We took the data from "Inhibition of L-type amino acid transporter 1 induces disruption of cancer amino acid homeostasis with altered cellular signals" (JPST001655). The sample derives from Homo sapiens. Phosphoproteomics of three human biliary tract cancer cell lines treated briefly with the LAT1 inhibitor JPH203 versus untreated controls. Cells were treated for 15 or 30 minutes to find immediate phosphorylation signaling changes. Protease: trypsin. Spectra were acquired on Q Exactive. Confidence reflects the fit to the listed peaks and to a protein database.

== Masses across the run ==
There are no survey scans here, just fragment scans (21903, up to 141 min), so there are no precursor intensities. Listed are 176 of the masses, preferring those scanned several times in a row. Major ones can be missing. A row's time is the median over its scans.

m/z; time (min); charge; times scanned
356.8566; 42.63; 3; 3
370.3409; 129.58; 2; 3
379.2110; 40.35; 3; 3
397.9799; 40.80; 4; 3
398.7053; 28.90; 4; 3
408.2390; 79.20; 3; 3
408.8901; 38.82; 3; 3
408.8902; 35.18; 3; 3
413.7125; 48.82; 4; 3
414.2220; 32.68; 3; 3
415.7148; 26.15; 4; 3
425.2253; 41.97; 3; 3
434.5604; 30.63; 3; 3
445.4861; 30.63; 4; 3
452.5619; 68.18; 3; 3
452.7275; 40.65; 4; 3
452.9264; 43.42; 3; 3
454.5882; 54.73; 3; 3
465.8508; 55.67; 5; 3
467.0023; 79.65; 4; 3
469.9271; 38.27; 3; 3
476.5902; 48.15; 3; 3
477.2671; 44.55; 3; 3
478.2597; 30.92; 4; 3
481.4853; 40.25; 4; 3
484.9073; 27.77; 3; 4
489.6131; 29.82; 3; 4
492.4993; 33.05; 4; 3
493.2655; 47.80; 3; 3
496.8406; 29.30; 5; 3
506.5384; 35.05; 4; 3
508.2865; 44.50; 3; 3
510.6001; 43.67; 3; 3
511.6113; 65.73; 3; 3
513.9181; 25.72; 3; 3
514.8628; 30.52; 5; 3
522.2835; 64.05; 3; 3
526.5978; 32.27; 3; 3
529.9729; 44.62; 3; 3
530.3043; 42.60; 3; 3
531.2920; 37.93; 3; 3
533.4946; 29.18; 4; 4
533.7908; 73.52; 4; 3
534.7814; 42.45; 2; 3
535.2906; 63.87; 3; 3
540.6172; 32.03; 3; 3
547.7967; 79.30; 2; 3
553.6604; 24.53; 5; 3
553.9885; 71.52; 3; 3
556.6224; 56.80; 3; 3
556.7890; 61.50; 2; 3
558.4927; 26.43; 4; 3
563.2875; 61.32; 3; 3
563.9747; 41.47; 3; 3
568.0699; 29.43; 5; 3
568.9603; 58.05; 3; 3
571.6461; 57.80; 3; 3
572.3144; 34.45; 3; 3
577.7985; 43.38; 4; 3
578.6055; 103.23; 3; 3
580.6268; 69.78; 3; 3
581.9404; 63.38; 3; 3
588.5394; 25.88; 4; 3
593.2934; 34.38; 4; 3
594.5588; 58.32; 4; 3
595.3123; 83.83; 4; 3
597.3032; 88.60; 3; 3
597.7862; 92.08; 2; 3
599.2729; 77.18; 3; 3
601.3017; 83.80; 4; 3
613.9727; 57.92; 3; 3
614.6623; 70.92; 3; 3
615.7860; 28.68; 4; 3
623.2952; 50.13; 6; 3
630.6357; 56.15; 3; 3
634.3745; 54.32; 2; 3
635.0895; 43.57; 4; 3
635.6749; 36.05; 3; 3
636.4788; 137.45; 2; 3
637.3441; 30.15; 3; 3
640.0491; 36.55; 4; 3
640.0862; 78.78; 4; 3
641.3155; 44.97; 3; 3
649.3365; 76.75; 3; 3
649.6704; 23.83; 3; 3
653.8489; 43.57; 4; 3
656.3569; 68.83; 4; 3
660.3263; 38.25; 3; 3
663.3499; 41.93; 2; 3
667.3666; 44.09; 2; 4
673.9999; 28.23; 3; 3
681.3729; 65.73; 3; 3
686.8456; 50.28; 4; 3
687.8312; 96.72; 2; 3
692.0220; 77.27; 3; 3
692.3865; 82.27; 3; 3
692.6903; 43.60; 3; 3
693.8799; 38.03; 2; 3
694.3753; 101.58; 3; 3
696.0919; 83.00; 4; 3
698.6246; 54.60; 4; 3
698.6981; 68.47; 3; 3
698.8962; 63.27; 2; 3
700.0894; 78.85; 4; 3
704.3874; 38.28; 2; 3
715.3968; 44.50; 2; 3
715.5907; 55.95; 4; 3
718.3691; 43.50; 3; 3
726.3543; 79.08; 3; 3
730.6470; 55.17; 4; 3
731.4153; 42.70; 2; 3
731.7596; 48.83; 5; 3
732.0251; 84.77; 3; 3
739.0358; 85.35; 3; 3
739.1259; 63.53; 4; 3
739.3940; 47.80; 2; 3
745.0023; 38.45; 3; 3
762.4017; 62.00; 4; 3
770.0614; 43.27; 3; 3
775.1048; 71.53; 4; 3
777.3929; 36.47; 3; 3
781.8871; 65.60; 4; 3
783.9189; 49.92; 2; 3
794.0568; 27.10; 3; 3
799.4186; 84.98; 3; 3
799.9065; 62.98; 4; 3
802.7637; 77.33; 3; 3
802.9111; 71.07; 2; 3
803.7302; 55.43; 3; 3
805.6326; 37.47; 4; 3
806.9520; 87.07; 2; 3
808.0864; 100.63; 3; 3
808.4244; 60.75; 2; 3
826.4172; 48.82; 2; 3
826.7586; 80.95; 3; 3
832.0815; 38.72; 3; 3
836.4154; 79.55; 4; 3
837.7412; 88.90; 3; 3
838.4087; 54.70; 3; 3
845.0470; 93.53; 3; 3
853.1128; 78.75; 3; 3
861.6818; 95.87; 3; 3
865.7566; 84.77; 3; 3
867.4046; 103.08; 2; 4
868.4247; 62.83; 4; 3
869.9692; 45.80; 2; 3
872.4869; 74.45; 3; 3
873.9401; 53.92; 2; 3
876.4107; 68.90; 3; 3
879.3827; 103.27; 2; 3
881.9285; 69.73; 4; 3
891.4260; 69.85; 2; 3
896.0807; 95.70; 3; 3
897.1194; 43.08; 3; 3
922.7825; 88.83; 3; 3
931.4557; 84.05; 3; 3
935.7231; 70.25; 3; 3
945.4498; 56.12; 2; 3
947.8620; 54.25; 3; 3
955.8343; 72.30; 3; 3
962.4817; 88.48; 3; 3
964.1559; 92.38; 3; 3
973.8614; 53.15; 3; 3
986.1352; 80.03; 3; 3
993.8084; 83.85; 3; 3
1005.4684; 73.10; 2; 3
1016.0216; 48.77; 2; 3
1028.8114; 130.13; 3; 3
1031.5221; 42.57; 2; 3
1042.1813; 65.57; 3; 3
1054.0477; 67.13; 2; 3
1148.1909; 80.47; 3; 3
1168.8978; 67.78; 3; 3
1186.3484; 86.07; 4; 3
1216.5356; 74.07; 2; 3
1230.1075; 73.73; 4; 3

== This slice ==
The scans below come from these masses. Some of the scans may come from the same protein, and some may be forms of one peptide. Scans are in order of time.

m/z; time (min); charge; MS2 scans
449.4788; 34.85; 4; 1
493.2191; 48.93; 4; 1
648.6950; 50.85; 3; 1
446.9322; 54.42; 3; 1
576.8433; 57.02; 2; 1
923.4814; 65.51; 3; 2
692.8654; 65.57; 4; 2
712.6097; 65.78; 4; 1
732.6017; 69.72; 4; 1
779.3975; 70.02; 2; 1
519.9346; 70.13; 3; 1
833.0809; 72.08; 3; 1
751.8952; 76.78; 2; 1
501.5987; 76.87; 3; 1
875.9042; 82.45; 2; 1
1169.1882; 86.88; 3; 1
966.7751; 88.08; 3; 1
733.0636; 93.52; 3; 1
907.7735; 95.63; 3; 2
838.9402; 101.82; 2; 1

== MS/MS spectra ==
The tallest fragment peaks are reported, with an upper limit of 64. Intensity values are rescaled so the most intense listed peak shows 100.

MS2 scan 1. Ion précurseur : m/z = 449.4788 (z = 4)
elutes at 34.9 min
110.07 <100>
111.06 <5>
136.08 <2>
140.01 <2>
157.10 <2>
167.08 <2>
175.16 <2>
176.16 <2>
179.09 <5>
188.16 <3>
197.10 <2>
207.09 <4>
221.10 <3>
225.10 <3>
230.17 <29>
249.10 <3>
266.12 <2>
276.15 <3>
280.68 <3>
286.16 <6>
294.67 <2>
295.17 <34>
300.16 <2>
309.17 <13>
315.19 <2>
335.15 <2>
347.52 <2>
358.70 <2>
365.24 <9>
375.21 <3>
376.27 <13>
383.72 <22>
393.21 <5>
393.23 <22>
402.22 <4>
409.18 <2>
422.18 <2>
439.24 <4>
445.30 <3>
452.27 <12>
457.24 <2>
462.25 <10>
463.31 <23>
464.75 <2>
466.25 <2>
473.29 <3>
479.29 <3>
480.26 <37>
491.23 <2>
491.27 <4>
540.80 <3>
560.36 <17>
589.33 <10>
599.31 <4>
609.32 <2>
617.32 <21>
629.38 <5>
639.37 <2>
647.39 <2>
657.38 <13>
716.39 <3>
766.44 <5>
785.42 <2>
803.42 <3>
Proposed sequence: [TMT6plex]-YSHVSQHS[Phospho]PSK[TMT6plex], 99%
Fragment annotation: 110.07 [immonium H], 480.26 [b2], 230.17 [cleaved tag], 463.31 [y2], 383.72 [y5-H3PO4²⁺], 393.23 [b1], 617.32 [b3], 560.36 [y3], 376.27 [y1], 309.17 [b3²⁺], 452.27 [a2], 589.33 [a3], 462.25 [b2-H2O], 365.24 [a1], 766.44 [y5-H3PO4], 393.21 [b5-H2O²⁺], 629.38 [y4-H3PO4], 207.09 [int. SH-H2O], 402.22 [b5²⁺], 491.27 [y7-H3PO4²⁺], 599.31 [b3-H2O], 716.39 [b4], 540.80 [y8-H3PO4²⁺], 803.42 [b5], 225.10 [int. SH], 445.30 [y2-H2O], 280.68 [y3²⁺], 358.70 [b4²⁺], 457.24 [b6-H2O²⁺], 136.08 [immonium Y], 197.10 [int. SH-CO], 300.16 [b3-H2O²⁺], 466.25 [b6²⁺], 785.42 [b5-H2O], 266.12 [int. QH], 315.19 [y4-H3PO4²⁺]

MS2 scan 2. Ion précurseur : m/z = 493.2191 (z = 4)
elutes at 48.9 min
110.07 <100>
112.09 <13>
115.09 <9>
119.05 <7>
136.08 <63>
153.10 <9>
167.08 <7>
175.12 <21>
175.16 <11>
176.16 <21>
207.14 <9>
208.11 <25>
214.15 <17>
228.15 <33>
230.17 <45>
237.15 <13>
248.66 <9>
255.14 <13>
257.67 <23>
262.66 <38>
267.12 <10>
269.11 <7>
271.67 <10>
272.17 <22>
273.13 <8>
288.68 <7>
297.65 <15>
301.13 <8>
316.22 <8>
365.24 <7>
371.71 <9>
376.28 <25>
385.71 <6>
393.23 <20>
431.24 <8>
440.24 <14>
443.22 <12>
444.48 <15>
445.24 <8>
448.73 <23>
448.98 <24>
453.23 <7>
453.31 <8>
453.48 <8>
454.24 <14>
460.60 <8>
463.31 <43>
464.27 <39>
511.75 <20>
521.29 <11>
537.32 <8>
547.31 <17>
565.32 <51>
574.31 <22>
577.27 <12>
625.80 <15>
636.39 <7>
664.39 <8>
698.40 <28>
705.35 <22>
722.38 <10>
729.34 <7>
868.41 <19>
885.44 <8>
Proposed sequence: [TMT6plex]-S[Phospho]RS[Phospho]PMHYMYRPR, 99%
Fragment annotation: 110.07 [immonium H], 136.08 [immonium Y], 230.17 [cleaved tag], 228.15 [b2-H3PO4²⁺], 705.35 [y5-NH3], 574.31 [y4-NH3], 272.17 [y2], 175.12 [y1], 511.75 [y7²⁺], 868.41 [y6-NH3], 625.80 [y9²⁺], 255.14 [y2-NH3], 112.09 [immonium R-NH3], 443.22 [y6²⁺], 577.27 [y8²⁺], 722.38 [y5], 885.44 [y6]

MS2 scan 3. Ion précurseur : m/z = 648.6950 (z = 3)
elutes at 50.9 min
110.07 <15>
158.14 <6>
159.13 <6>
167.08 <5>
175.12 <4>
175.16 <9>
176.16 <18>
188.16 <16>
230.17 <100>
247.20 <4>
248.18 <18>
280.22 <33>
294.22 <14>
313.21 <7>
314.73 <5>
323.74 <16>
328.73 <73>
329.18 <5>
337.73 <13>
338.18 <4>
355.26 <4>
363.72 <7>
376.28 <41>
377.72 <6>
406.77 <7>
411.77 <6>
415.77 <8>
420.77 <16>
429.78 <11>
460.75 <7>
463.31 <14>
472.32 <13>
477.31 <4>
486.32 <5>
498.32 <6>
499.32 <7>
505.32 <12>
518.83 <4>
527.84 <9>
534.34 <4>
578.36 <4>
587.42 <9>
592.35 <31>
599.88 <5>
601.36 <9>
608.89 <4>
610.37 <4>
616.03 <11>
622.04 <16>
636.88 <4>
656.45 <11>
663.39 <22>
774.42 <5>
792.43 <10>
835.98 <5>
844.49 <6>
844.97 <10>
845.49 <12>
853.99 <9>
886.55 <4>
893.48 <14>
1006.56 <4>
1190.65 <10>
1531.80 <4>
Proposed sequence: [TMT6plex]-K[TMT6plex]S[Phospho]PSLTEASEK[TMT6plex], 99%
Fragment annotation: 230.17 [cleaved tag], 328.73 [b2-H3PO4²⁺], 376.28 [y1], 592.35 [y3], 663.39 [y4], 420.77 [b4-H3PO4²⁺], 893.48 [y6], 294.22 [b1²⁺], 505.32 [y2], 656.45 [b2-H3PO4], 616.03 [p-H3PO4³⁺], 792.43 [y5], 1190.65 [y9], 587.42 [b1], 527.84 [b6-H3PO4²⁺], 460.75 [b4-H2O²⁺], 377.72 [b2²⁺], 774.42 [y5-H2O], 1006.56 [y7], 477.31 [b5-H3PO4²⁺]

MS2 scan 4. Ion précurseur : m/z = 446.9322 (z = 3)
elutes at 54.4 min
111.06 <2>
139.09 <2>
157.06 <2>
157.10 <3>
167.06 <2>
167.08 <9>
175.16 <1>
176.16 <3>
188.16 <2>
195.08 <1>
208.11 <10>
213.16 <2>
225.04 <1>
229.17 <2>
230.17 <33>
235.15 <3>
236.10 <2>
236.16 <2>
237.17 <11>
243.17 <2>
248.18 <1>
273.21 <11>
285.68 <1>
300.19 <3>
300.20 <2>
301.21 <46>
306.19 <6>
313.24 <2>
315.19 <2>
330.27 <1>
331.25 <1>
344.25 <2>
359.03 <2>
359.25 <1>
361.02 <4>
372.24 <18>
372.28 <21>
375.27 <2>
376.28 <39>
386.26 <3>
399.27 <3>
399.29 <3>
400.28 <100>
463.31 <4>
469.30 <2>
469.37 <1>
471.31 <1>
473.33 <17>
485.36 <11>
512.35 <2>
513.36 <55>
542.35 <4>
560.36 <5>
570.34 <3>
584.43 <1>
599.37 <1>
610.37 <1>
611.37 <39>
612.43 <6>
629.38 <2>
Proposed sequence: [TMT6plex]-AVIVS[Phospho]SPK[TMT6plex], 95%; else [TMT6plex]-AVIVSS[Phospho]PK[TMT6plex], 5%
Too few site-determining ions to place the modification firmly.
Fragment annotation under the best match: 400.28 [b2], 513.36 [b3], 301.21 [b1], 376.28 [y1], 230.17 [cleaved tag], 372.28 [a2], 473.33 [y2], 485.36 [a3], 273.21 [a1], 237.17 [y2²⁺], 612.43 [b4], 560.36 [y3], 542.35 [y3-H2O], 315.19 [y4-H3PO4²⁺], 629.38 [y4-H3PO4], 213.16 [int. VI], 584.43 [a4], 359.25 [y1-NH3]

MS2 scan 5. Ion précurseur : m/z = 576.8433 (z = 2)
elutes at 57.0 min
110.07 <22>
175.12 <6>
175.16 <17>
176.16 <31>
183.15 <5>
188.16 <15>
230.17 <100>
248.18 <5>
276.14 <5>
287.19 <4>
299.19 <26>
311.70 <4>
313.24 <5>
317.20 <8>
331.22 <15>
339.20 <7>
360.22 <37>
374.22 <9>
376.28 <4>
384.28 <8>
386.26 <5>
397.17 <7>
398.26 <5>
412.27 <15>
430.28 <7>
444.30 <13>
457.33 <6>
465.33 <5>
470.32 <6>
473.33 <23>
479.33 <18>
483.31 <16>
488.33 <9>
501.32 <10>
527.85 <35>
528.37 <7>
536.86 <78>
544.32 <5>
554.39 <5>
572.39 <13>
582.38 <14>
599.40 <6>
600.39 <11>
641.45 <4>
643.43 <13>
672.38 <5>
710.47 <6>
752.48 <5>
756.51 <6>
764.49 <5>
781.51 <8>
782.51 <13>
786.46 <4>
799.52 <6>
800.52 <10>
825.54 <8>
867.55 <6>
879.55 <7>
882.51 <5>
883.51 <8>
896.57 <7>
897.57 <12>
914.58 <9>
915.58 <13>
Proposed sequence: unknown

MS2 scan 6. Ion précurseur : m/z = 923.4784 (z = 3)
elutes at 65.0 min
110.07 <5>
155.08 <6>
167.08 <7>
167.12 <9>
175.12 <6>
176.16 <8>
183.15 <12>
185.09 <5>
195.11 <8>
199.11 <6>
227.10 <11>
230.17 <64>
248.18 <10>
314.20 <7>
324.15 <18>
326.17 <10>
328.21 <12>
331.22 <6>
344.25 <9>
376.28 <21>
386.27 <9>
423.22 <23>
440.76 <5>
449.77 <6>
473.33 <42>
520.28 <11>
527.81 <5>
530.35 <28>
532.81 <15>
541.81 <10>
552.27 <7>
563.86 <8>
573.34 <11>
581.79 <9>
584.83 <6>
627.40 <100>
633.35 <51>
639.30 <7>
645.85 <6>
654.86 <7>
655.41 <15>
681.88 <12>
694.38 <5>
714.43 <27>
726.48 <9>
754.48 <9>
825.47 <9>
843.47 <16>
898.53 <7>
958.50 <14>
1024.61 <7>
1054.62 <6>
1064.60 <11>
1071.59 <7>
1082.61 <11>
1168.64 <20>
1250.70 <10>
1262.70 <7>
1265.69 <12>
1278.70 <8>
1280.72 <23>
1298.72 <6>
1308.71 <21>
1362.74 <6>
Proposed sequence: [TMT6plex]-RLSS[Phospho]VSGPSPEPPPLDESPGPK[TMT6plex], 65%; else [TMT6plex]-RLS[Phospho]SVSGPSPEPPPLDESPGPK[TMT6plex], 30%
Too few site-determining ions to place the modification firmly.
Fragment annotation under the best match: 627.40 [y4], 230.17 [cleaved tag], 633.35 [y10²⁺], 473.33 [y2], 530.35 [y3], 714.43 [y5], 423.22 [int. PPLD], 1308.71 [b11-H3PO4], 376.28 [y1], 1168.64 [y9], 324.15 [int. PEP], 843.47 [y6], 655.41 [b4-H3PO4], 958.50 [y7], 328.21 [b4-H3PO4²⁺], 1265.69 [y10], 681.88 [y11²⁺], 520.28 [int. PPPLD], 1082.61 [b9-H3PO4], 227.10 [int. PE], 326.17 [int. PLD], 541.81 [b9-H3PO4²⁺], 581.79 [b9-H2O²⁺], 167.12 [int. PP-CO], 386.27 [b1], 825.47 [y6-H2O], 754.48 [b5-H3PO4], 195.11 [int. PP], 552.27 [int. PPLDE], 654.86 [b11-H3PO4²⁺], 898.53 [b7-H3PO4], 1071.59 [y8], 314.20 [y4²⁺], 639.30 [int. PPLDES], 167.08 [int. PS-H2O], 449.77 [b7-H3PO4²⁺], 155.08 [int. GP], 584.83 [y9²⁺], 1362.74 [y11], 199.11 [int. PE-CO], 185.09 [int. PS]

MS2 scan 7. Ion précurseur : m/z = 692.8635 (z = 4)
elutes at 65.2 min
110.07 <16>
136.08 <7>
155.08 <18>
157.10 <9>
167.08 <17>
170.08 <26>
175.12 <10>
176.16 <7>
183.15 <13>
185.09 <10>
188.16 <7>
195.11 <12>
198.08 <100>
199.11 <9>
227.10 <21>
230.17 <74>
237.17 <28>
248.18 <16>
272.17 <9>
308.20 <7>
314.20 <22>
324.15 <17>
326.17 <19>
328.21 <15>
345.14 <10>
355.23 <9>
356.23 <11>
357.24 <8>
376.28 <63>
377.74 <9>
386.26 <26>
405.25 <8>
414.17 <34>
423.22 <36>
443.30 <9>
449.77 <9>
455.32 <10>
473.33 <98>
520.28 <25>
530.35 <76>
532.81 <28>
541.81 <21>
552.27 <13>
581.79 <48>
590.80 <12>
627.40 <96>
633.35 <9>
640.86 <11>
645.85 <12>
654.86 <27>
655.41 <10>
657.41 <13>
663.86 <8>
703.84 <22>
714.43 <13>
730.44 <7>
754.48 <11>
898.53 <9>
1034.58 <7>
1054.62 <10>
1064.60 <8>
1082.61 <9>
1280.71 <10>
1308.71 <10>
Proposed sequence: [TMT6plex]-RLSS[Phospho]VSGPSPEPPPLDESPGPK[TMT6plex], 55%; else [TMT6plex]-RLS[Phospho]SVSGPSPEPPPLDESPGPK[TMT6plex], 45%
Too few site-determining ions to place the modification firmly.
Fragment annotation under the best match: 473.33 [y2], 627.40 [y4], 530.35 [y3], 230.17 [cleaved tag], 376.28 [y1], 581.79 [b9-H2O²⁺], 423.22 [int. PPLD], 237.17 [y2²⁺], 654.86 [b11-H3PO4²⁺], 520.28 [int. PPPLD], 314.20 [y4²⁺], 703.84 [b11²⁺], 541.81 [b9-H3PO4²⁺], 227.10 [int. PE], 326.17 [int. PLD], 155.08 [int. GP], 324.15 [int. PEP], 167.08 [int. PS-H2O], 328.21 [b4-H3PO4²⁺], 552.27 [int. PPLDE], 714.43 [y5], 195.11 [int. PP], 590.80 [b9²⁺], 754.48 [b5-H3PO4], 455.32 [y2-H2O], 1308.71 [b11-H3PO4], 655.41 [b4-H3PO4], 185.09 [int. PS], 633.35 [y10²⁺], 377.74 [b5-H3PO4²⁺], 157.10 [int. PS-CO], 898.53 [b7-H3PO4], 1082.61 [b9-H3PO4], 199.11 [int. PE-CO], 449.77 [b7-H3PO4²⁺], 405.25 [int. PPPL], 308.20 [int. PPL]

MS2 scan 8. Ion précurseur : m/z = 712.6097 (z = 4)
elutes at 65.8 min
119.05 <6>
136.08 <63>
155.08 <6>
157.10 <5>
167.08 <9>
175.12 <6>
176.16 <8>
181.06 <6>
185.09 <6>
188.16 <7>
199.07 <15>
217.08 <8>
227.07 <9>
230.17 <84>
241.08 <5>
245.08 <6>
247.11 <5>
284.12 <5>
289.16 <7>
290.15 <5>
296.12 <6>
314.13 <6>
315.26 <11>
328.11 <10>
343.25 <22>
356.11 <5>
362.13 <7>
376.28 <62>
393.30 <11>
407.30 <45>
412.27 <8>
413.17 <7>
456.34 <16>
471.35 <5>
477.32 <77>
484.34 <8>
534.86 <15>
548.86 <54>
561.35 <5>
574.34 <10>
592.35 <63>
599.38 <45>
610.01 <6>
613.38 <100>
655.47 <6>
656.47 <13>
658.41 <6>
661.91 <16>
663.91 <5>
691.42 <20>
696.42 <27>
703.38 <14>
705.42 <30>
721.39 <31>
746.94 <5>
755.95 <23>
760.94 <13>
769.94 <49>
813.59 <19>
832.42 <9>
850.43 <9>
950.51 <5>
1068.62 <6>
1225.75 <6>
Proposed sequence: [TMT6plex]-LLK[TMT6plex]PGEEPS[Phospho]EYTDEEDTK[TMT6plex], 60%; else [TMT6plex]-LLK[TMT6plex]PGEEPSEYT[Phospho]DEEDTK[TMT6plex], 35%; else [TMT6plex]-LLK[TMT6plex]PGEEPSEY[Phospho]TDEEDTK[TMT6plex], 5%
Too few site-determining ions to place the modification firmly.
Fragment annotation under the best match: 613.38 [b7²⁺], 230.17 [cleaved tag], 477.32 [y2], 136.08 [immonium Y], 592.35 [y3], 376.28 [y1], 548.86 [b6²⁺], 407.30 [b3²⁺], 721.39 [y4], 696.42 [b9-H3PO4²⁺], 343.25 [b1], 813.59 [b3], 661.91 [b8²⁺], 456.34 [b2], 199.07 [int. TD-H2O], 703.38 [y4-H2O], 760.94 [b10-H3PO4²⁺], 315.26 [a1], 574.34 [y3-H2O], 832.42 [y5-H2O], 227.07 [int. DE-H2O], 850.43 [y5], 484.34 [b5²⁺], 217.08 [int. TD], 413.17 [int. PGEE], 155.08 [int. PG], 1225.75 [b7], 245.08 [int. DE], 950.51 [b13-H3PO4²⁺], 471.35 [int. LK[TMT6plex]], 284.12 [int. PGE]

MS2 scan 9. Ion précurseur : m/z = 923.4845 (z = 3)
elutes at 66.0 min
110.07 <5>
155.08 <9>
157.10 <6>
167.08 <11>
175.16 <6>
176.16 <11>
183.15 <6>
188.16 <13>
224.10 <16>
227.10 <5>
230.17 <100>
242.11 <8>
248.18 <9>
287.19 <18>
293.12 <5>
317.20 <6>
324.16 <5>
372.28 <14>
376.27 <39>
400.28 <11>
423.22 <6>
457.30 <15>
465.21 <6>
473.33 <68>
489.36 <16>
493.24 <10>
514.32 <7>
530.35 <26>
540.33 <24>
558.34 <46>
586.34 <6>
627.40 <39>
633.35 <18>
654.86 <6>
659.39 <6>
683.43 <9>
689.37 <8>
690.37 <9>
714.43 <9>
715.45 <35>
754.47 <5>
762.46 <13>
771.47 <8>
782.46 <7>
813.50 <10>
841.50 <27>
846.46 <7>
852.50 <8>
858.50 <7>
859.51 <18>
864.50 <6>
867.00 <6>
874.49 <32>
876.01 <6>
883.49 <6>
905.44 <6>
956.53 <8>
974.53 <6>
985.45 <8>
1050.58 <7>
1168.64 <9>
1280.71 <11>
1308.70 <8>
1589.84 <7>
Proposed sequence: [TMT6plex]-RLSSVSGPS[Phospho]PEPPPLDESPGPK[TMT6plex], 85%
Fragment annotation: 230.17 [cleaved tag], 473.33 [y2], 627.40 [y4], 376.27 [y1], 530.35 [y3], 633.35 [y10²⁺], 224.10 [int. SGP-H2O], 1168.64 [y9], 714.43 [y5], 242.11 [int. SGP], 1308.70 [b11-H3PO4], 654.86 [b11-H3PO4²⁺], 423.22 [int. PPLD], 324.16 [int. PEP]

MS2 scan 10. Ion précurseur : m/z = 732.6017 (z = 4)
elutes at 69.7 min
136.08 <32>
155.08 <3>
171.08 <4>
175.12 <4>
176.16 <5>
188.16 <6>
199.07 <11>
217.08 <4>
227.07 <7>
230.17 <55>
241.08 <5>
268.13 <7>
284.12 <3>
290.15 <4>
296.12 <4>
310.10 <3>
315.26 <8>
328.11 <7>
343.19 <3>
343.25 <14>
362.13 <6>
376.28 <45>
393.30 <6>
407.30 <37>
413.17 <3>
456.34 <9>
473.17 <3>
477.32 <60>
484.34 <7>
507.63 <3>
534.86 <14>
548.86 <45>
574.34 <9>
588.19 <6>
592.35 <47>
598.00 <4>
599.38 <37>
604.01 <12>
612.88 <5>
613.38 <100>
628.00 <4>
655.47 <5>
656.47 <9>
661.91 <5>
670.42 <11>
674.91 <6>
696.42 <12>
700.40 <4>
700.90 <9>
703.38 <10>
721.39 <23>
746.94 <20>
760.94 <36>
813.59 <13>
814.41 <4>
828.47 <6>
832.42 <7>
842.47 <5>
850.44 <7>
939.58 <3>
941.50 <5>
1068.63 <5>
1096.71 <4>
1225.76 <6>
Proposed sequence: [TMT6plex]-LLK[TMT6plex]PGEEPS[Phospho]EYT[Phospho]DEEDTK[TMT6plex], 90%; else [TMT6plex]-LLK[TMT6plex]PGEEPS[Phospho]EY[Phospho]TDEEDTK[TMT6plex], 10%
Too few site-determining ions to place the modification firmly.
Fragment annotation under the best match: 613.38 [b7²⁺], 477.32 [y2], 230.17 [cleaved tag], 592.35 [y3], 548.86 [b6²⁺], 376.28 [y1], 407.30 [b3²⁺], 760.94 [b10-H3PO4²⁺], 136.08 [immonium Y], 721.39 [y4], 343.25 [b1], 813.59 [b3], 696.42 [b9-H3PO4²⁺], 199.07 [int. DT-H2O], 703.38 [y4-H2O], 456.34 [b2], 574.34 [y3-H2O], 315.26 [a1], 484.34 [b5²⁺], 832.42 [y5-H2O], 850.44 [y5], 1225.76 [b7], 661.91 [b8²⁺], 842.47 [b11-H3PO4²⁺], 1096.71 [b6], 217.08 [int. DT], 155.08 [int. PG], 413.17 [int. PGEE], 284.12 [int. PGE]

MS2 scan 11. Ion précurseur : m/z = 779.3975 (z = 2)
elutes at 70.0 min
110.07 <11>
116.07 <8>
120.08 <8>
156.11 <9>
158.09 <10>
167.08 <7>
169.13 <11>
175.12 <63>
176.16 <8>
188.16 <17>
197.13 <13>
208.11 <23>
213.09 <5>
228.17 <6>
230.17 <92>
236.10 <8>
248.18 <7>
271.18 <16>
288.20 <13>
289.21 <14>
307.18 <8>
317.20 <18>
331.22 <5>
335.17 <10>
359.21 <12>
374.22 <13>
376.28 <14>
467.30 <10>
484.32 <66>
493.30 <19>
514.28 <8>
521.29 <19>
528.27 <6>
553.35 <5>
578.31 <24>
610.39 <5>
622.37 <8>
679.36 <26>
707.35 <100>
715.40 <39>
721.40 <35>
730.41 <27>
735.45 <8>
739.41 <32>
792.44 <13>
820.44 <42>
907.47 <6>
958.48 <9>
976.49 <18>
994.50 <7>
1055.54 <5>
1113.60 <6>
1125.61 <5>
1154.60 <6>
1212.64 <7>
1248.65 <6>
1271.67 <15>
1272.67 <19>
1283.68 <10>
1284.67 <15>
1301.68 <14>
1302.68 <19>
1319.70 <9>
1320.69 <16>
Proposed sequence: [TMT6plex]-SGFGEISS[Phospho]PVIR, 99%
Fragment annotation: 707.35 [b5], 230.17 [cleaved tag], 484.32 [y4], 175.12 [y1], 820.44 [b6], 730.41 [p-H3PO4²⁺], 679.36 [a5], 578.31 [b4], 521.29 [b3], 493.30 [a3], 976.49 [b8-H3PO4], 317.20 [b1], 271.18 [y2-NH3], 289.21 [a1], 374.22 [b2], 792.44 [a6], 197.13 [int. PV], 288.20 [y2], 169.13 [int. PV-CO], 158.09 [y1-NH3], 467.30 [y4-NH3], 120.08 [immonium F], 907.47 [b7], 553.35 [y5-H3PO4]

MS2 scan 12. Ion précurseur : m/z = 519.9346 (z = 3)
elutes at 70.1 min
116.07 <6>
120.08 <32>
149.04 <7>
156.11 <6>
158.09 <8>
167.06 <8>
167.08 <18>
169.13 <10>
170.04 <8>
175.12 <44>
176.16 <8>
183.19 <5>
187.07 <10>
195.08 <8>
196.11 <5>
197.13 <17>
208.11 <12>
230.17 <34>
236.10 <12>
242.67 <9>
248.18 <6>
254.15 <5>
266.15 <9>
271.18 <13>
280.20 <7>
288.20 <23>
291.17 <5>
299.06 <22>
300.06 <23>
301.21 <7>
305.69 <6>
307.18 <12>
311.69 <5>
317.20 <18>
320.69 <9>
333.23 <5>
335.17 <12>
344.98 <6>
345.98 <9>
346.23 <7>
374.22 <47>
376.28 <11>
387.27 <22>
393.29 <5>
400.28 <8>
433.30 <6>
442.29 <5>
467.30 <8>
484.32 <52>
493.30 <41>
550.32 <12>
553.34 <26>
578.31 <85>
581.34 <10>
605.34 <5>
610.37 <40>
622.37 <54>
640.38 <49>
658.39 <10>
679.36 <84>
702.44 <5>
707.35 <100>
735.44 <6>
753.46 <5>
Same neutral mass as scan 11, in a different charge state and at about the same time. Recurring here: that scan's b1, b2, b4, b5, y1, y2 and y4.
Proposed sequence: [TMT6plex]-SGFGEISS[Phospho]PVIR, 95%
Fragment annotation: 707.35 [b5], 578.31 [b4], 679.36 [a5], 484.32 [y4], 640.38 [y6-H3PO4], 374.22 [b2], 175.12 [y1], 493.30 [a3], 230.17 [cleaved tag], 120.08 [immonium F], 553.34 [y5-H3PO4], 288.20 [y2], 387.27 [y3], 317.20 [b1], 197.13 [int. PV], 271.18 [y2-NH3], 550.32 [a4], 169.13 [int. PV-CO], 187.07 [int. GE], 320.69 [y6-H3PO4²⁺], 242.67 [y4²⁺], 158.09 [y1-NH3], 467.30 [y4-NH3], 346.23 [a2], 753.46 [y7-H3PO4]

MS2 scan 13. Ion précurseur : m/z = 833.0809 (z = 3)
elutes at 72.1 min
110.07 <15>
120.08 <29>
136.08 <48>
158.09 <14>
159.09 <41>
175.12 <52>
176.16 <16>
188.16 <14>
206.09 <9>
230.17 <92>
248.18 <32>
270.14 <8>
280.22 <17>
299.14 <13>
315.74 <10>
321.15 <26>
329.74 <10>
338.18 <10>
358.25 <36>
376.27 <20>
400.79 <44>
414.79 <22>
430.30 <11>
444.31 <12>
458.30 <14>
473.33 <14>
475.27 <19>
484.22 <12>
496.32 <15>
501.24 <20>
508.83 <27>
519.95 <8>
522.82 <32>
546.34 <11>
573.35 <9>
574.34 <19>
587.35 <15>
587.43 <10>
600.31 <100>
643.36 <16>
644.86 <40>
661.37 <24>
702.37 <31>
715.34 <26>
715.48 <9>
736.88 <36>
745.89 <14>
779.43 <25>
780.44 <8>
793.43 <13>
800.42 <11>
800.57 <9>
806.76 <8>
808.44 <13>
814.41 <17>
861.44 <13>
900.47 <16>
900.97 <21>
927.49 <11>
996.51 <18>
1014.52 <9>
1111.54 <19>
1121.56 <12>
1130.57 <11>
Proposed sequence: [TMT6plex]-K[TMT6plex]AGLSEEDDS[Phospho]LVDVYYR, 99%
Fragment annotation: 600.31 [y4], 230.17 [cleaved tag], 175.12 [y1], 136.08 [immonium Y], 644.86 [b8²⁺], 736.88 [b10-H3PO4²⁺], 358.25 [b3²⁺], 522.82 [b6²⁺], 702.37 [b9²⁺], 715.34 [y5], 321.15 [y2-NH3], 414.79 [b4²⁺], 900.97 [b13-H3PO4²⁺ iso1], 501.24 [y3], 1111.54 [y9-H3PO4], 996.51 [y8-H3PO4], 814.41 [y6], 900.47 [b13-H3PO4²⁺], 587.35 [b7²⁺], 158.09 [y1-NH3], 458.30 [b5²⁺], 793.43 [b11-H3PO4²⁺], 484.22 [y3-NH3], 927.49 [y7], 800.42 [p-H3PO4³⁺], 587.43 [b1], 338.18 [y2], 329.74 [b2²⁺], 715.48 [b3]

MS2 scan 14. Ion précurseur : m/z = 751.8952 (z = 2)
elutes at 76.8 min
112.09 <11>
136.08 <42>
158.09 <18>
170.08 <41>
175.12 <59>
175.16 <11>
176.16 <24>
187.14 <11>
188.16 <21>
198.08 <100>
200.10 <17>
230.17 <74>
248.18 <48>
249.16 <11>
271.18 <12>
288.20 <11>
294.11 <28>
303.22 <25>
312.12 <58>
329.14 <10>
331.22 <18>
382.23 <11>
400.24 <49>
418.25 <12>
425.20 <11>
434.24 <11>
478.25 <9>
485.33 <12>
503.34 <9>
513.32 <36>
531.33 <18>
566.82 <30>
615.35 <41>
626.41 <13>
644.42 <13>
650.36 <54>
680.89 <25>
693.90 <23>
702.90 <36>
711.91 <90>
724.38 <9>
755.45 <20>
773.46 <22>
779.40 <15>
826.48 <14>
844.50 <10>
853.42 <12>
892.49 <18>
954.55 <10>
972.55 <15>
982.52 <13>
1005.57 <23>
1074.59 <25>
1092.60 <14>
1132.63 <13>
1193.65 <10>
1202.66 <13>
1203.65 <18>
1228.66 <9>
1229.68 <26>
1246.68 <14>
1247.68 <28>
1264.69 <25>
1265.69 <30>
Proposed sequence: [TMT6plex]-TS[Phospho]IIEAQYLR, 98%
Fragment annotation: 230.17 [cleaved tag], 175.12 [y1], 650.36 [y5], 400.24 [b2-H3PO4], 136.08 [immonium Y], 513.32 [b3-H3PO4], 702.90 [p-H3PO4²⁺], 303.22 [a1], 1074.59 [y9-H3PO4], 1005.57 [y8], 755.45 [b5-H3PO4], 331.22 [b1], 892.49 [y7], 158.09 [y1-NH3], 779.40 [y6], 826.48 [b6-H3PO4], 626.41 [b4-H3PO4], 271.18 [y2-NH3], 853.42 [b5], 434.24 [y3-NH3], 288.20 [y2], 112.09 [immonium R-NH3], 954.55 [b7-H3PO4], 329.14 [int. EAQ], 724.38 [b4]

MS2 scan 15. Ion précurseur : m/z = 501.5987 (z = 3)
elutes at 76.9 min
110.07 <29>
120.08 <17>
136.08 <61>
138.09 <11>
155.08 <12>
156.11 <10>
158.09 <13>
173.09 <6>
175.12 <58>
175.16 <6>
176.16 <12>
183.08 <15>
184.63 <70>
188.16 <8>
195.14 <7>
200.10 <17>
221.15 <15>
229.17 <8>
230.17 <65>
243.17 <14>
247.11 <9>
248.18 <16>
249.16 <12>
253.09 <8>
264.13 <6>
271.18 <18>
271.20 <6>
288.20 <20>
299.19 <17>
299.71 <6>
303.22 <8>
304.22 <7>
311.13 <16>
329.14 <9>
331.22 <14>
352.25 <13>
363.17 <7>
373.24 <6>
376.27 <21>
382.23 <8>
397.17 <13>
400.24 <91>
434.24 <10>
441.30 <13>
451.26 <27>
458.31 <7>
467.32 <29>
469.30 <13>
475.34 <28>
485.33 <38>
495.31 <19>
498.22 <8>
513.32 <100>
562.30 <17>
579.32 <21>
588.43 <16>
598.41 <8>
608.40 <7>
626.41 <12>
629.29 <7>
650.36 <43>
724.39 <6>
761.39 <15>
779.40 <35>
The same neutral mass as scan 14, in a different charge state and at about the same time. Recurring here: scan 14's b1, b4, y1, y2, y5 and y6.
Proposed sequence: [TMT6plex]-TS[Phospho]IIEAQYLR, 98%
Fragment annotation: 513.32 [b3-H3PO4], 400.24 [b2-H3PO4], 230.17 [cleaved tag], 136.08 [immonium Y], 175.12 [y1], 650.36 [y5], 779.40 [y6], 451.26 [y3], 579.32 [y4], 288.20 [y2], 271.18 [y2-NH3], 562.30 [y4-NH3], 200.10 [int. AQ], 311.13 [int. EAQ-H2O], 761.39 [y6-H2O], 331.22 [b1], 158.09 [y1-NH3], 626.41 [b4-H3PO4], 434.24 [y3-NH3], 329.14 [int. EAQ], 498.22 [b2], 303.22 [a1], 363.17 [int. AQY], 724.39 [b4]

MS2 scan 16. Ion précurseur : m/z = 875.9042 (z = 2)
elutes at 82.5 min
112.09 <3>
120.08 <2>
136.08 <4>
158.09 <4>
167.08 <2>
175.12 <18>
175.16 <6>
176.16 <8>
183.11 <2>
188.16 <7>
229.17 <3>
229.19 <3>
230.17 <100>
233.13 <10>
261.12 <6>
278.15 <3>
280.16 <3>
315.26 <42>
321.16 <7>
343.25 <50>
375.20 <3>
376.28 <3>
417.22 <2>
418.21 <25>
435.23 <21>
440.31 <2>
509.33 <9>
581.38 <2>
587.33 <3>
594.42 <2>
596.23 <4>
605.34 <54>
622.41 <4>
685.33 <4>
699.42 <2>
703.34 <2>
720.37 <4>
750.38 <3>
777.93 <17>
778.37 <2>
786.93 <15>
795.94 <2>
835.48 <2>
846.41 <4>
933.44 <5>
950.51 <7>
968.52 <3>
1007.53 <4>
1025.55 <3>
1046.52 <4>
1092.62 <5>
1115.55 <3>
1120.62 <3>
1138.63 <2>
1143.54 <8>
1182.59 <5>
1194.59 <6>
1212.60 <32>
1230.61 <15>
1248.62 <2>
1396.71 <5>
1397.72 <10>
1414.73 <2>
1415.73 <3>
Proposed sequence: [TMT6plex]-LPS[Phospho]LSGS[Phospho]DGIPYR, 55%; else [TMT6plex]-LPS[Phospho]LS[Phospho]GSDGIPYR, 45%
Too few site-determining ions to place the modification firmly.
Fragment annotation under the best match: 230.17 [cleaved tag], 605.34 [y5], 343.25 [b1], 315.26 [a1], 418.21 [y3-NH3], 435.23 [y3], 175.12 [y1], 233.13 [int. PY-CO], 509.33 [b3-H3PO4], 321.16 [y2-NH3], 261.12 [int. PY], 933.44 [y9-H3PO4], 1046.52 [y10-H3PO4], 622.41 [b4-H3PO4], 720.37 [y6], 136.08 [immonium Y], 158.09 [y1-NH3], 846.41 [y8-H3PO4], 112.09 [immonium R-NH3], 703.34 [y6-NH3], 440.31 [b2], 417.22 [y3-H2O]

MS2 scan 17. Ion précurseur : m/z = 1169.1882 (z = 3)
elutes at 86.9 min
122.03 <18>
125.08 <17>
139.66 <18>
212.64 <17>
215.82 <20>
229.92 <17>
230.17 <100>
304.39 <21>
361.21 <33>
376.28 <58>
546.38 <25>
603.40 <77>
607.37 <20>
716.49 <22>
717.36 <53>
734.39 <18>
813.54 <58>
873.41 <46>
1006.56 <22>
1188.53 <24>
Proposed sequence: [TMT6plex]-MQNNSS[Phospho]PSIS[Phospho]PNTSFTSDGSPS[Phospho]PLGGIK[TMT6plex], 10%; else [TMT6plex]-MQNNSS[Phospho]PSISPNTSFTSDGS[Phospho]PS[Phospho]PLGGIK[TMT6plex], 10%; else [TMT6plex]-MQNNSS[Phospho]PSIS[Phospho]PNTSFTSDGS[Phospho]PSPLGGIK[TMT6plex], 5%
Too few site-determining ions to place the modification firmly.
Fragment annotation under the best match: 230.17 [cleaved tag], 603.40 [y4], 376.28 [y1], 813.54 [y6], 717.36 [b4], 873.41 [b6-H3PO4], 361.21 [b1], 546.38 [y3], 716.49 [y5]

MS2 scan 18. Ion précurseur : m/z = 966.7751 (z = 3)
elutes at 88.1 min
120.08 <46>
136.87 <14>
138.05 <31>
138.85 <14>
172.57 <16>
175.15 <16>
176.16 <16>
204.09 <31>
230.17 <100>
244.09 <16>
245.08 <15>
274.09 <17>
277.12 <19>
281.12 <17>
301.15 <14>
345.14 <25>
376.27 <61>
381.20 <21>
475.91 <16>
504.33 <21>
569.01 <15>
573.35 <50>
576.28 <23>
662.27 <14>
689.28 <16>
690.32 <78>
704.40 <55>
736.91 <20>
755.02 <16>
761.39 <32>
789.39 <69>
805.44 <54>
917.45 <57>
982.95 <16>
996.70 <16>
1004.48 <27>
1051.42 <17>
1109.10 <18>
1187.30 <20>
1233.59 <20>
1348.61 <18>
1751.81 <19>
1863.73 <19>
Proposed sequence: [TMT6plex]-WC[Carbamidomethyl]NVQSTQDEFEELTMS[Phospho]QK[TMT6plex], 99%
Fragment annotation: 230.17 [cleaved tag], 690.32 [b3], 789.39 [b4], 376.27 [y1], 917.45 [b5], 704.40 [y4-H3PO4], 805.44 [y5-H3PO4], 573.35 [y3-H3PO4], 120.08 [immonium F], 761.39 [a4], 1004.48 [b6], 345.14 [int. TQD], 576.28 [b2], 504.33 [y2], 1233.59 [b8], 277.12 [int. EF], 1348.61 [b9], 244.09 [int. QD], 245.08 [int. DE]

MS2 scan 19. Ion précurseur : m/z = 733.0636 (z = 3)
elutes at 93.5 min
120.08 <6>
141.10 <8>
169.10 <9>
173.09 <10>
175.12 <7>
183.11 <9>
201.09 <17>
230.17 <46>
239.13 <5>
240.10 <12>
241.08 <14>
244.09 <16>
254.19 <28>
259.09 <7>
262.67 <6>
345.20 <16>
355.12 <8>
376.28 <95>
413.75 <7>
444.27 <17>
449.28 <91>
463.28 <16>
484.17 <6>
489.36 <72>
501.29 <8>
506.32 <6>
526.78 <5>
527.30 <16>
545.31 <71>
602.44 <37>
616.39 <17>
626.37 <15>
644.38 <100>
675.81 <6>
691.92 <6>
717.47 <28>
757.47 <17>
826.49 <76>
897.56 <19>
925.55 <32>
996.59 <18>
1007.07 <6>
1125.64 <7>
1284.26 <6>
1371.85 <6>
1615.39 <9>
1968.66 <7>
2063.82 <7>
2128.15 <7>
Proposed sequence: [TMT6plex]-DVTVLS[Phospho]VAEEQDLLK[TMT6plex], 99%
Fragment annotation: 644.38 [b4], 376.28 [y1], 826.49 [b6-H3PO4], 489.36 [y2], 545.31 [b3], 230.17 [cleaved tag], 602.44 [y3], 925.55 [b7-H3PO4], 717.47 [y4], 996.59 [b8-H3PO4], 444.27 [b2], 201.09 [int. AE], 757.47 [b5], 616.39 [a4], 244.09 [int. QD], 527.30 [b3-H2O], 345.20 [b1], 626.37 [b4-H2O], 241.08 [int. EE-H2O], 173.09 [int. AE-CO], 259.09 [int. EE], 1125.64 [b9-H3PO4]

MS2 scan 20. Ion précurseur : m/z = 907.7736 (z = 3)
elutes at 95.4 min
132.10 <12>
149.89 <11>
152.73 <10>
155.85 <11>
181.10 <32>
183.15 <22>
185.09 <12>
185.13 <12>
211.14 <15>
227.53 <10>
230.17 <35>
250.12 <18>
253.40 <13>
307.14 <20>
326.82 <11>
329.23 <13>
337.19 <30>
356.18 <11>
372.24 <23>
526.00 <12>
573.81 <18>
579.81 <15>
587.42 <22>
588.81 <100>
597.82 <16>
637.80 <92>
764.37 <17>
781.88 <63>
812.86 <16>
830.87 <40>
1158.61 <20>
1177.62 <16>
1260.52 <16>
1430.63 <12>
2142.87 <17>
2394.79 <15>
Proposed sequence: [TMT6plex]-K[TMT6plex]SS[Phospho]SSSGDPSSDPLGS[Phospho]PTLLAL, 15%; else [TMT6plex]-K[TMT6plex]S[Phospho]SSSSGDPSSDPLGS[Phospho]PTLLAL, 10%
Too few site-determining ions to place the modification firmly.
Fragment annotation under the best match: 588.81 [b8-H3PO4²⁺], 637.80 [b8²⁺], 781.88 [b12-H3PO4²⁺], 830.87 [b12²⁺], 230.17 [cleaved tag], 372.24 [b3-H3PO4²⁺], 587.42 [b1], 183.15 [int. PL-CO], 764.37 [b11-H2O²⁺], 211.14 [int. PL], 185.13 [y2-H2O], 132.10 [y1], 185.09 [int. PS]

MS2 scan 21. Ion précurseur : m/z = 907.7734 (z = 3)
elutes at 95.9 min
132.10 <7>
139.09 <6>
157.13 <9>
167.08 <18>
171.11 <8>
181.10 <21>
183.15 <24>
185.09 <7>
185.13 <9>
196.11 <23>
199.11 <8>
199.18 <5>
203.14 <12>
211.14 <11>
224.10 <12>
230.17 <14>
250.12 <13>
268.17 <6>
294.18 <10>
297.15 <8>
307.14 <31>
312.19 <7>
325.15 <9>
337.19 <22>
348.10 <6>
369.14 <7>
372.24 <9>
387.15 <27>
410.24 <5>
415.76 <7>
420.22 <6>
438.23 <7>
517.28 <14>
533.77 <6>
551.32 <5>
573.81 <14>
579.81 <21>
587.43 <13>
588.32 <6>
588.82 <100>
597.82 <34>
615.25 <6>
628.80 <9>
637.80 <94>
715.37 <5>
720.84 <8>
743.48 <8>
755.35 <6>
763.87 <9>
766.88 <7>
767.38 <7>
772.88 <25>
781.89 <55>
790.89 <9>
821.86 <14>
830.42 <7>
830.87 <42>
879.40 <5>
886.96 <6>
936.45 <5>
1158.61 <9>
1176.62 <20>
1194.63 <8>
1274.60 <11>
Proposed sequence: [TMT6plex]-K[TMT6plex]SS[Phospho]SSSGDPSSDPLGS[Phospho]PTLLAL, 35%; else [TMT6plex]-K[TMT6plex]S[Phospho]SSSSGDPSSDPLGS[Phospho]PTLLAL, 35%; else [TMT6plex]-K[TMT6plex]SS[Phospho]SSSGDPSSDPLGSPT[Phospho]LLAL, 5%; else [TMT6plex]-K[TMT6plex]S[Phospho]SSSSGDPSSDPLGSPT[Phospho]LLAL, 5%
Too few site-determining ions to place the modification firmly.
Fragment annotation under the best match: 588.82 [b8-H3PO4²⁺], 637.80 [b8²⁺], 781.89 [b12-H3PO4²⁺], 830.87 [b12²⁺], 387.15 [int. DPSS], 183.15 [int. PL-CO], 181.10 [int. PT-H2O], 1176.62 [b8-H3PO4], 167.08 [int. PS-H2O], 821.86 [b12-H2O²⁺], 230.17 [cleaved tag], 587.43 [b1], 203.14 [y2], 1274.60 [b8], 211.14 [int. PL], 294.18 [int. PTL-H2O], 372.24 [b3-H3PO4²⁺], 185.13 [y2-H2O], 628.80 [b8-H2O²⁺], 171.11 [int. LG], 743.48 [b3-H3PO4], 199.11 [int. PT], 720.84 [b10-H2O²⁺], 132.10 [y1], 185.09 [int. PS], 415.76 [b4-H3PO4²⁺], 830.42 [b13-H3PO4²⁺], 312.19 [int. PTL], 886.96 [b14-H3PO4²⁺], 268.17 [int. PLG], 879.40 [b13²⁺]

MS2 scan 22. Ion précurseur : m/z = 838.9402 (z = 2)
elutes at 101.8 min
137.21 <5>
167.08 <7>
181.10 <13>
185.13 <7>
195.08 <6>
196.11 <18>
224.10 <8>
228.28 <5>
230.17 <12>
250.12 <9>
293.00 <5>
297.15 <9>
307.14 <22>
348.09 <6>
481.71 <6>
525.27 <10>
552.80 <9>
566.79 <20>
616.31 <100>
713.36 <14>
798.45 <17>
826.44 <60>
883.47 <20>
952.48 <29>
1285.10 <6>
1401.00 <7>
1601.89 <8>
Proposed sequence: [TMT6plex]-PSSDPLGS[Phospho]PTLLAL, 80%
Fragment annotation: 616.31 [b4], 826.44 [b6], 952.48 [b8-H3PO4], 883.47 [b7], 798.45 [a6], 713.36 [b5], 230.17 [cleaved tag], 185.13 [y2-H2O]

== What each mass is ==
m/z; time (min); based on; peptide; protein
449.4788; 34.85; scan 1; [TMT6plex]-YSHVSQHS[Phospho]PSK[TMT6plex]; PDCD11
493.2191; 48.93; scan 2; [TMT6plex]-S[Phospho]RS[Phospho]PMHYMYRPR; ZNF638
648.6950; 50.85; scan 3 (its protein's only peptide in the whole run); [TMT6plex]-K[TMT6plex]S[Phospho]PSLTEASEK[TMT6plex]; DCLRE1A (rests on one peptide)
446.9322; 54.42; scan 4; [TMT6plex]-AVIVS[Phospho]SPK[TMT6plex] (site uncertain); ZNF638
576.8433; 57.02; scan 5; unknown; -
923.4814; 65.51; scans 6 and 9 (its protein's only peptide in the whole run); [TMT6plex]-RLSSVSGPS[Phospho]PEPPPLDESPGPK[TMT6plex]; CASKIN2 (rests on one peptide)
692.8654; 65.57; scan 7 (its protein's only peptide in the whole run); [TMT6plex]-RLSS[Phospho]VSGPSPEPPPLDESPGPK[TMT6plex] (site uncertain); CASKIN2 (rests on one peptide)
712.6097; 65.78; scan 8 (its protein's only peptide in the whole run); [TMT6plex]-LLK[TMT6plex]PGEEPS[Phospho]EYTDEEDTK[TMT6plex] (site uncertain); PGRMC2 (rests on one peptide)
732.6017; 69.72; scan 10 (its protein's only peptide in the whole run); [TMT6plex]-LLK[TMT6plex]PGEEPS[Phospho]EYT[Phospho]DEEDTK[TMT6plex] (site uncertain); PGRMC2 (rests on one peptide)
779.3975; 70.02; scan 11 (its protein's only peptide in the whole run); [TMT6plex]-SGFGEISS[Phospho]PVIR; NUP107 (rests on one peptide)
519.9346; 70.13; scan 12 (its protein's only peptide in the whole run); [TMT6plex]-SGFGEISS[Phospho]PVIR; NUP107 (rests on one peptide)
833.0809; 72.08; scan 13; [TMT6plex]-K[TMT6plex]AGLSEEDDS[Phospho]LVDVYYR; PDCD11
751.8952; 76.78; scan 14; [TMT6plex]-TS[Phospho]IIEAQYLR; PDCD11
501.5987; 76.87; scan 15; [TMT6plex]-TS[Phospho]IIEAQYLR; PDCD11
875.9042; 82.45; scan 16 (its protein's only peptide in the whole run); [TMT6plex]-LPS[Phospho]LSGS[Phospho]DGIPYR (site uncertain); EPHA1 (rests on one peptide)
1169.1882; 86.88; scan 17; [TMT6plex]-MQNNSS[Phospho]PSIS[Phospho]PNTSFTSDGSPS[Phospho]PLGGIK[TMT6plex] (only a guess); XRN2, if the peptide is right
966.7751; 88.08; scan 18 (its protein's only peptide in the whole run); [TMT6plex]-WC[Carbamidomethyl]NVQSTQDEFEELTMS[Phospho]QK[TMT6plex]; DCK (rests on one peptide)
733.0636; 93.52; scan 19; [TMT6plex]-DVTVLS[Phospho]VAEEQDLLK[TMT6plex]; ZNF638
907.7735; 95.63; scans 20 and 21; [TMT6plex]-K[TMT6plex]SS[Phospho]SSSGDPSSDPLGS[Phospho]PTLLAL (site uncertain); FOSL1
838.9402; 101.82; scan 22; [TMT6plex]-PSSDPLGS[Phospho]PTLLAL (uncertain); FOSL1, if the peptide is right

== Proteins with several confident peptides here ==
- Scans 1, 13, 14 and 15: 3 peptides of Protein RRP5 homolog (PDCD11, Q14690). These scans cover residues 437-446, 1353-1363 and 1489-1505 of its 1871 residues.
- Scans 2, 4 and 19: 3 peptides of Zinc finger protein 638 (ZNF638, Q14966). These scans cover residues 508-519, 1396-1403 and 1662-1676 of its 1978 residues.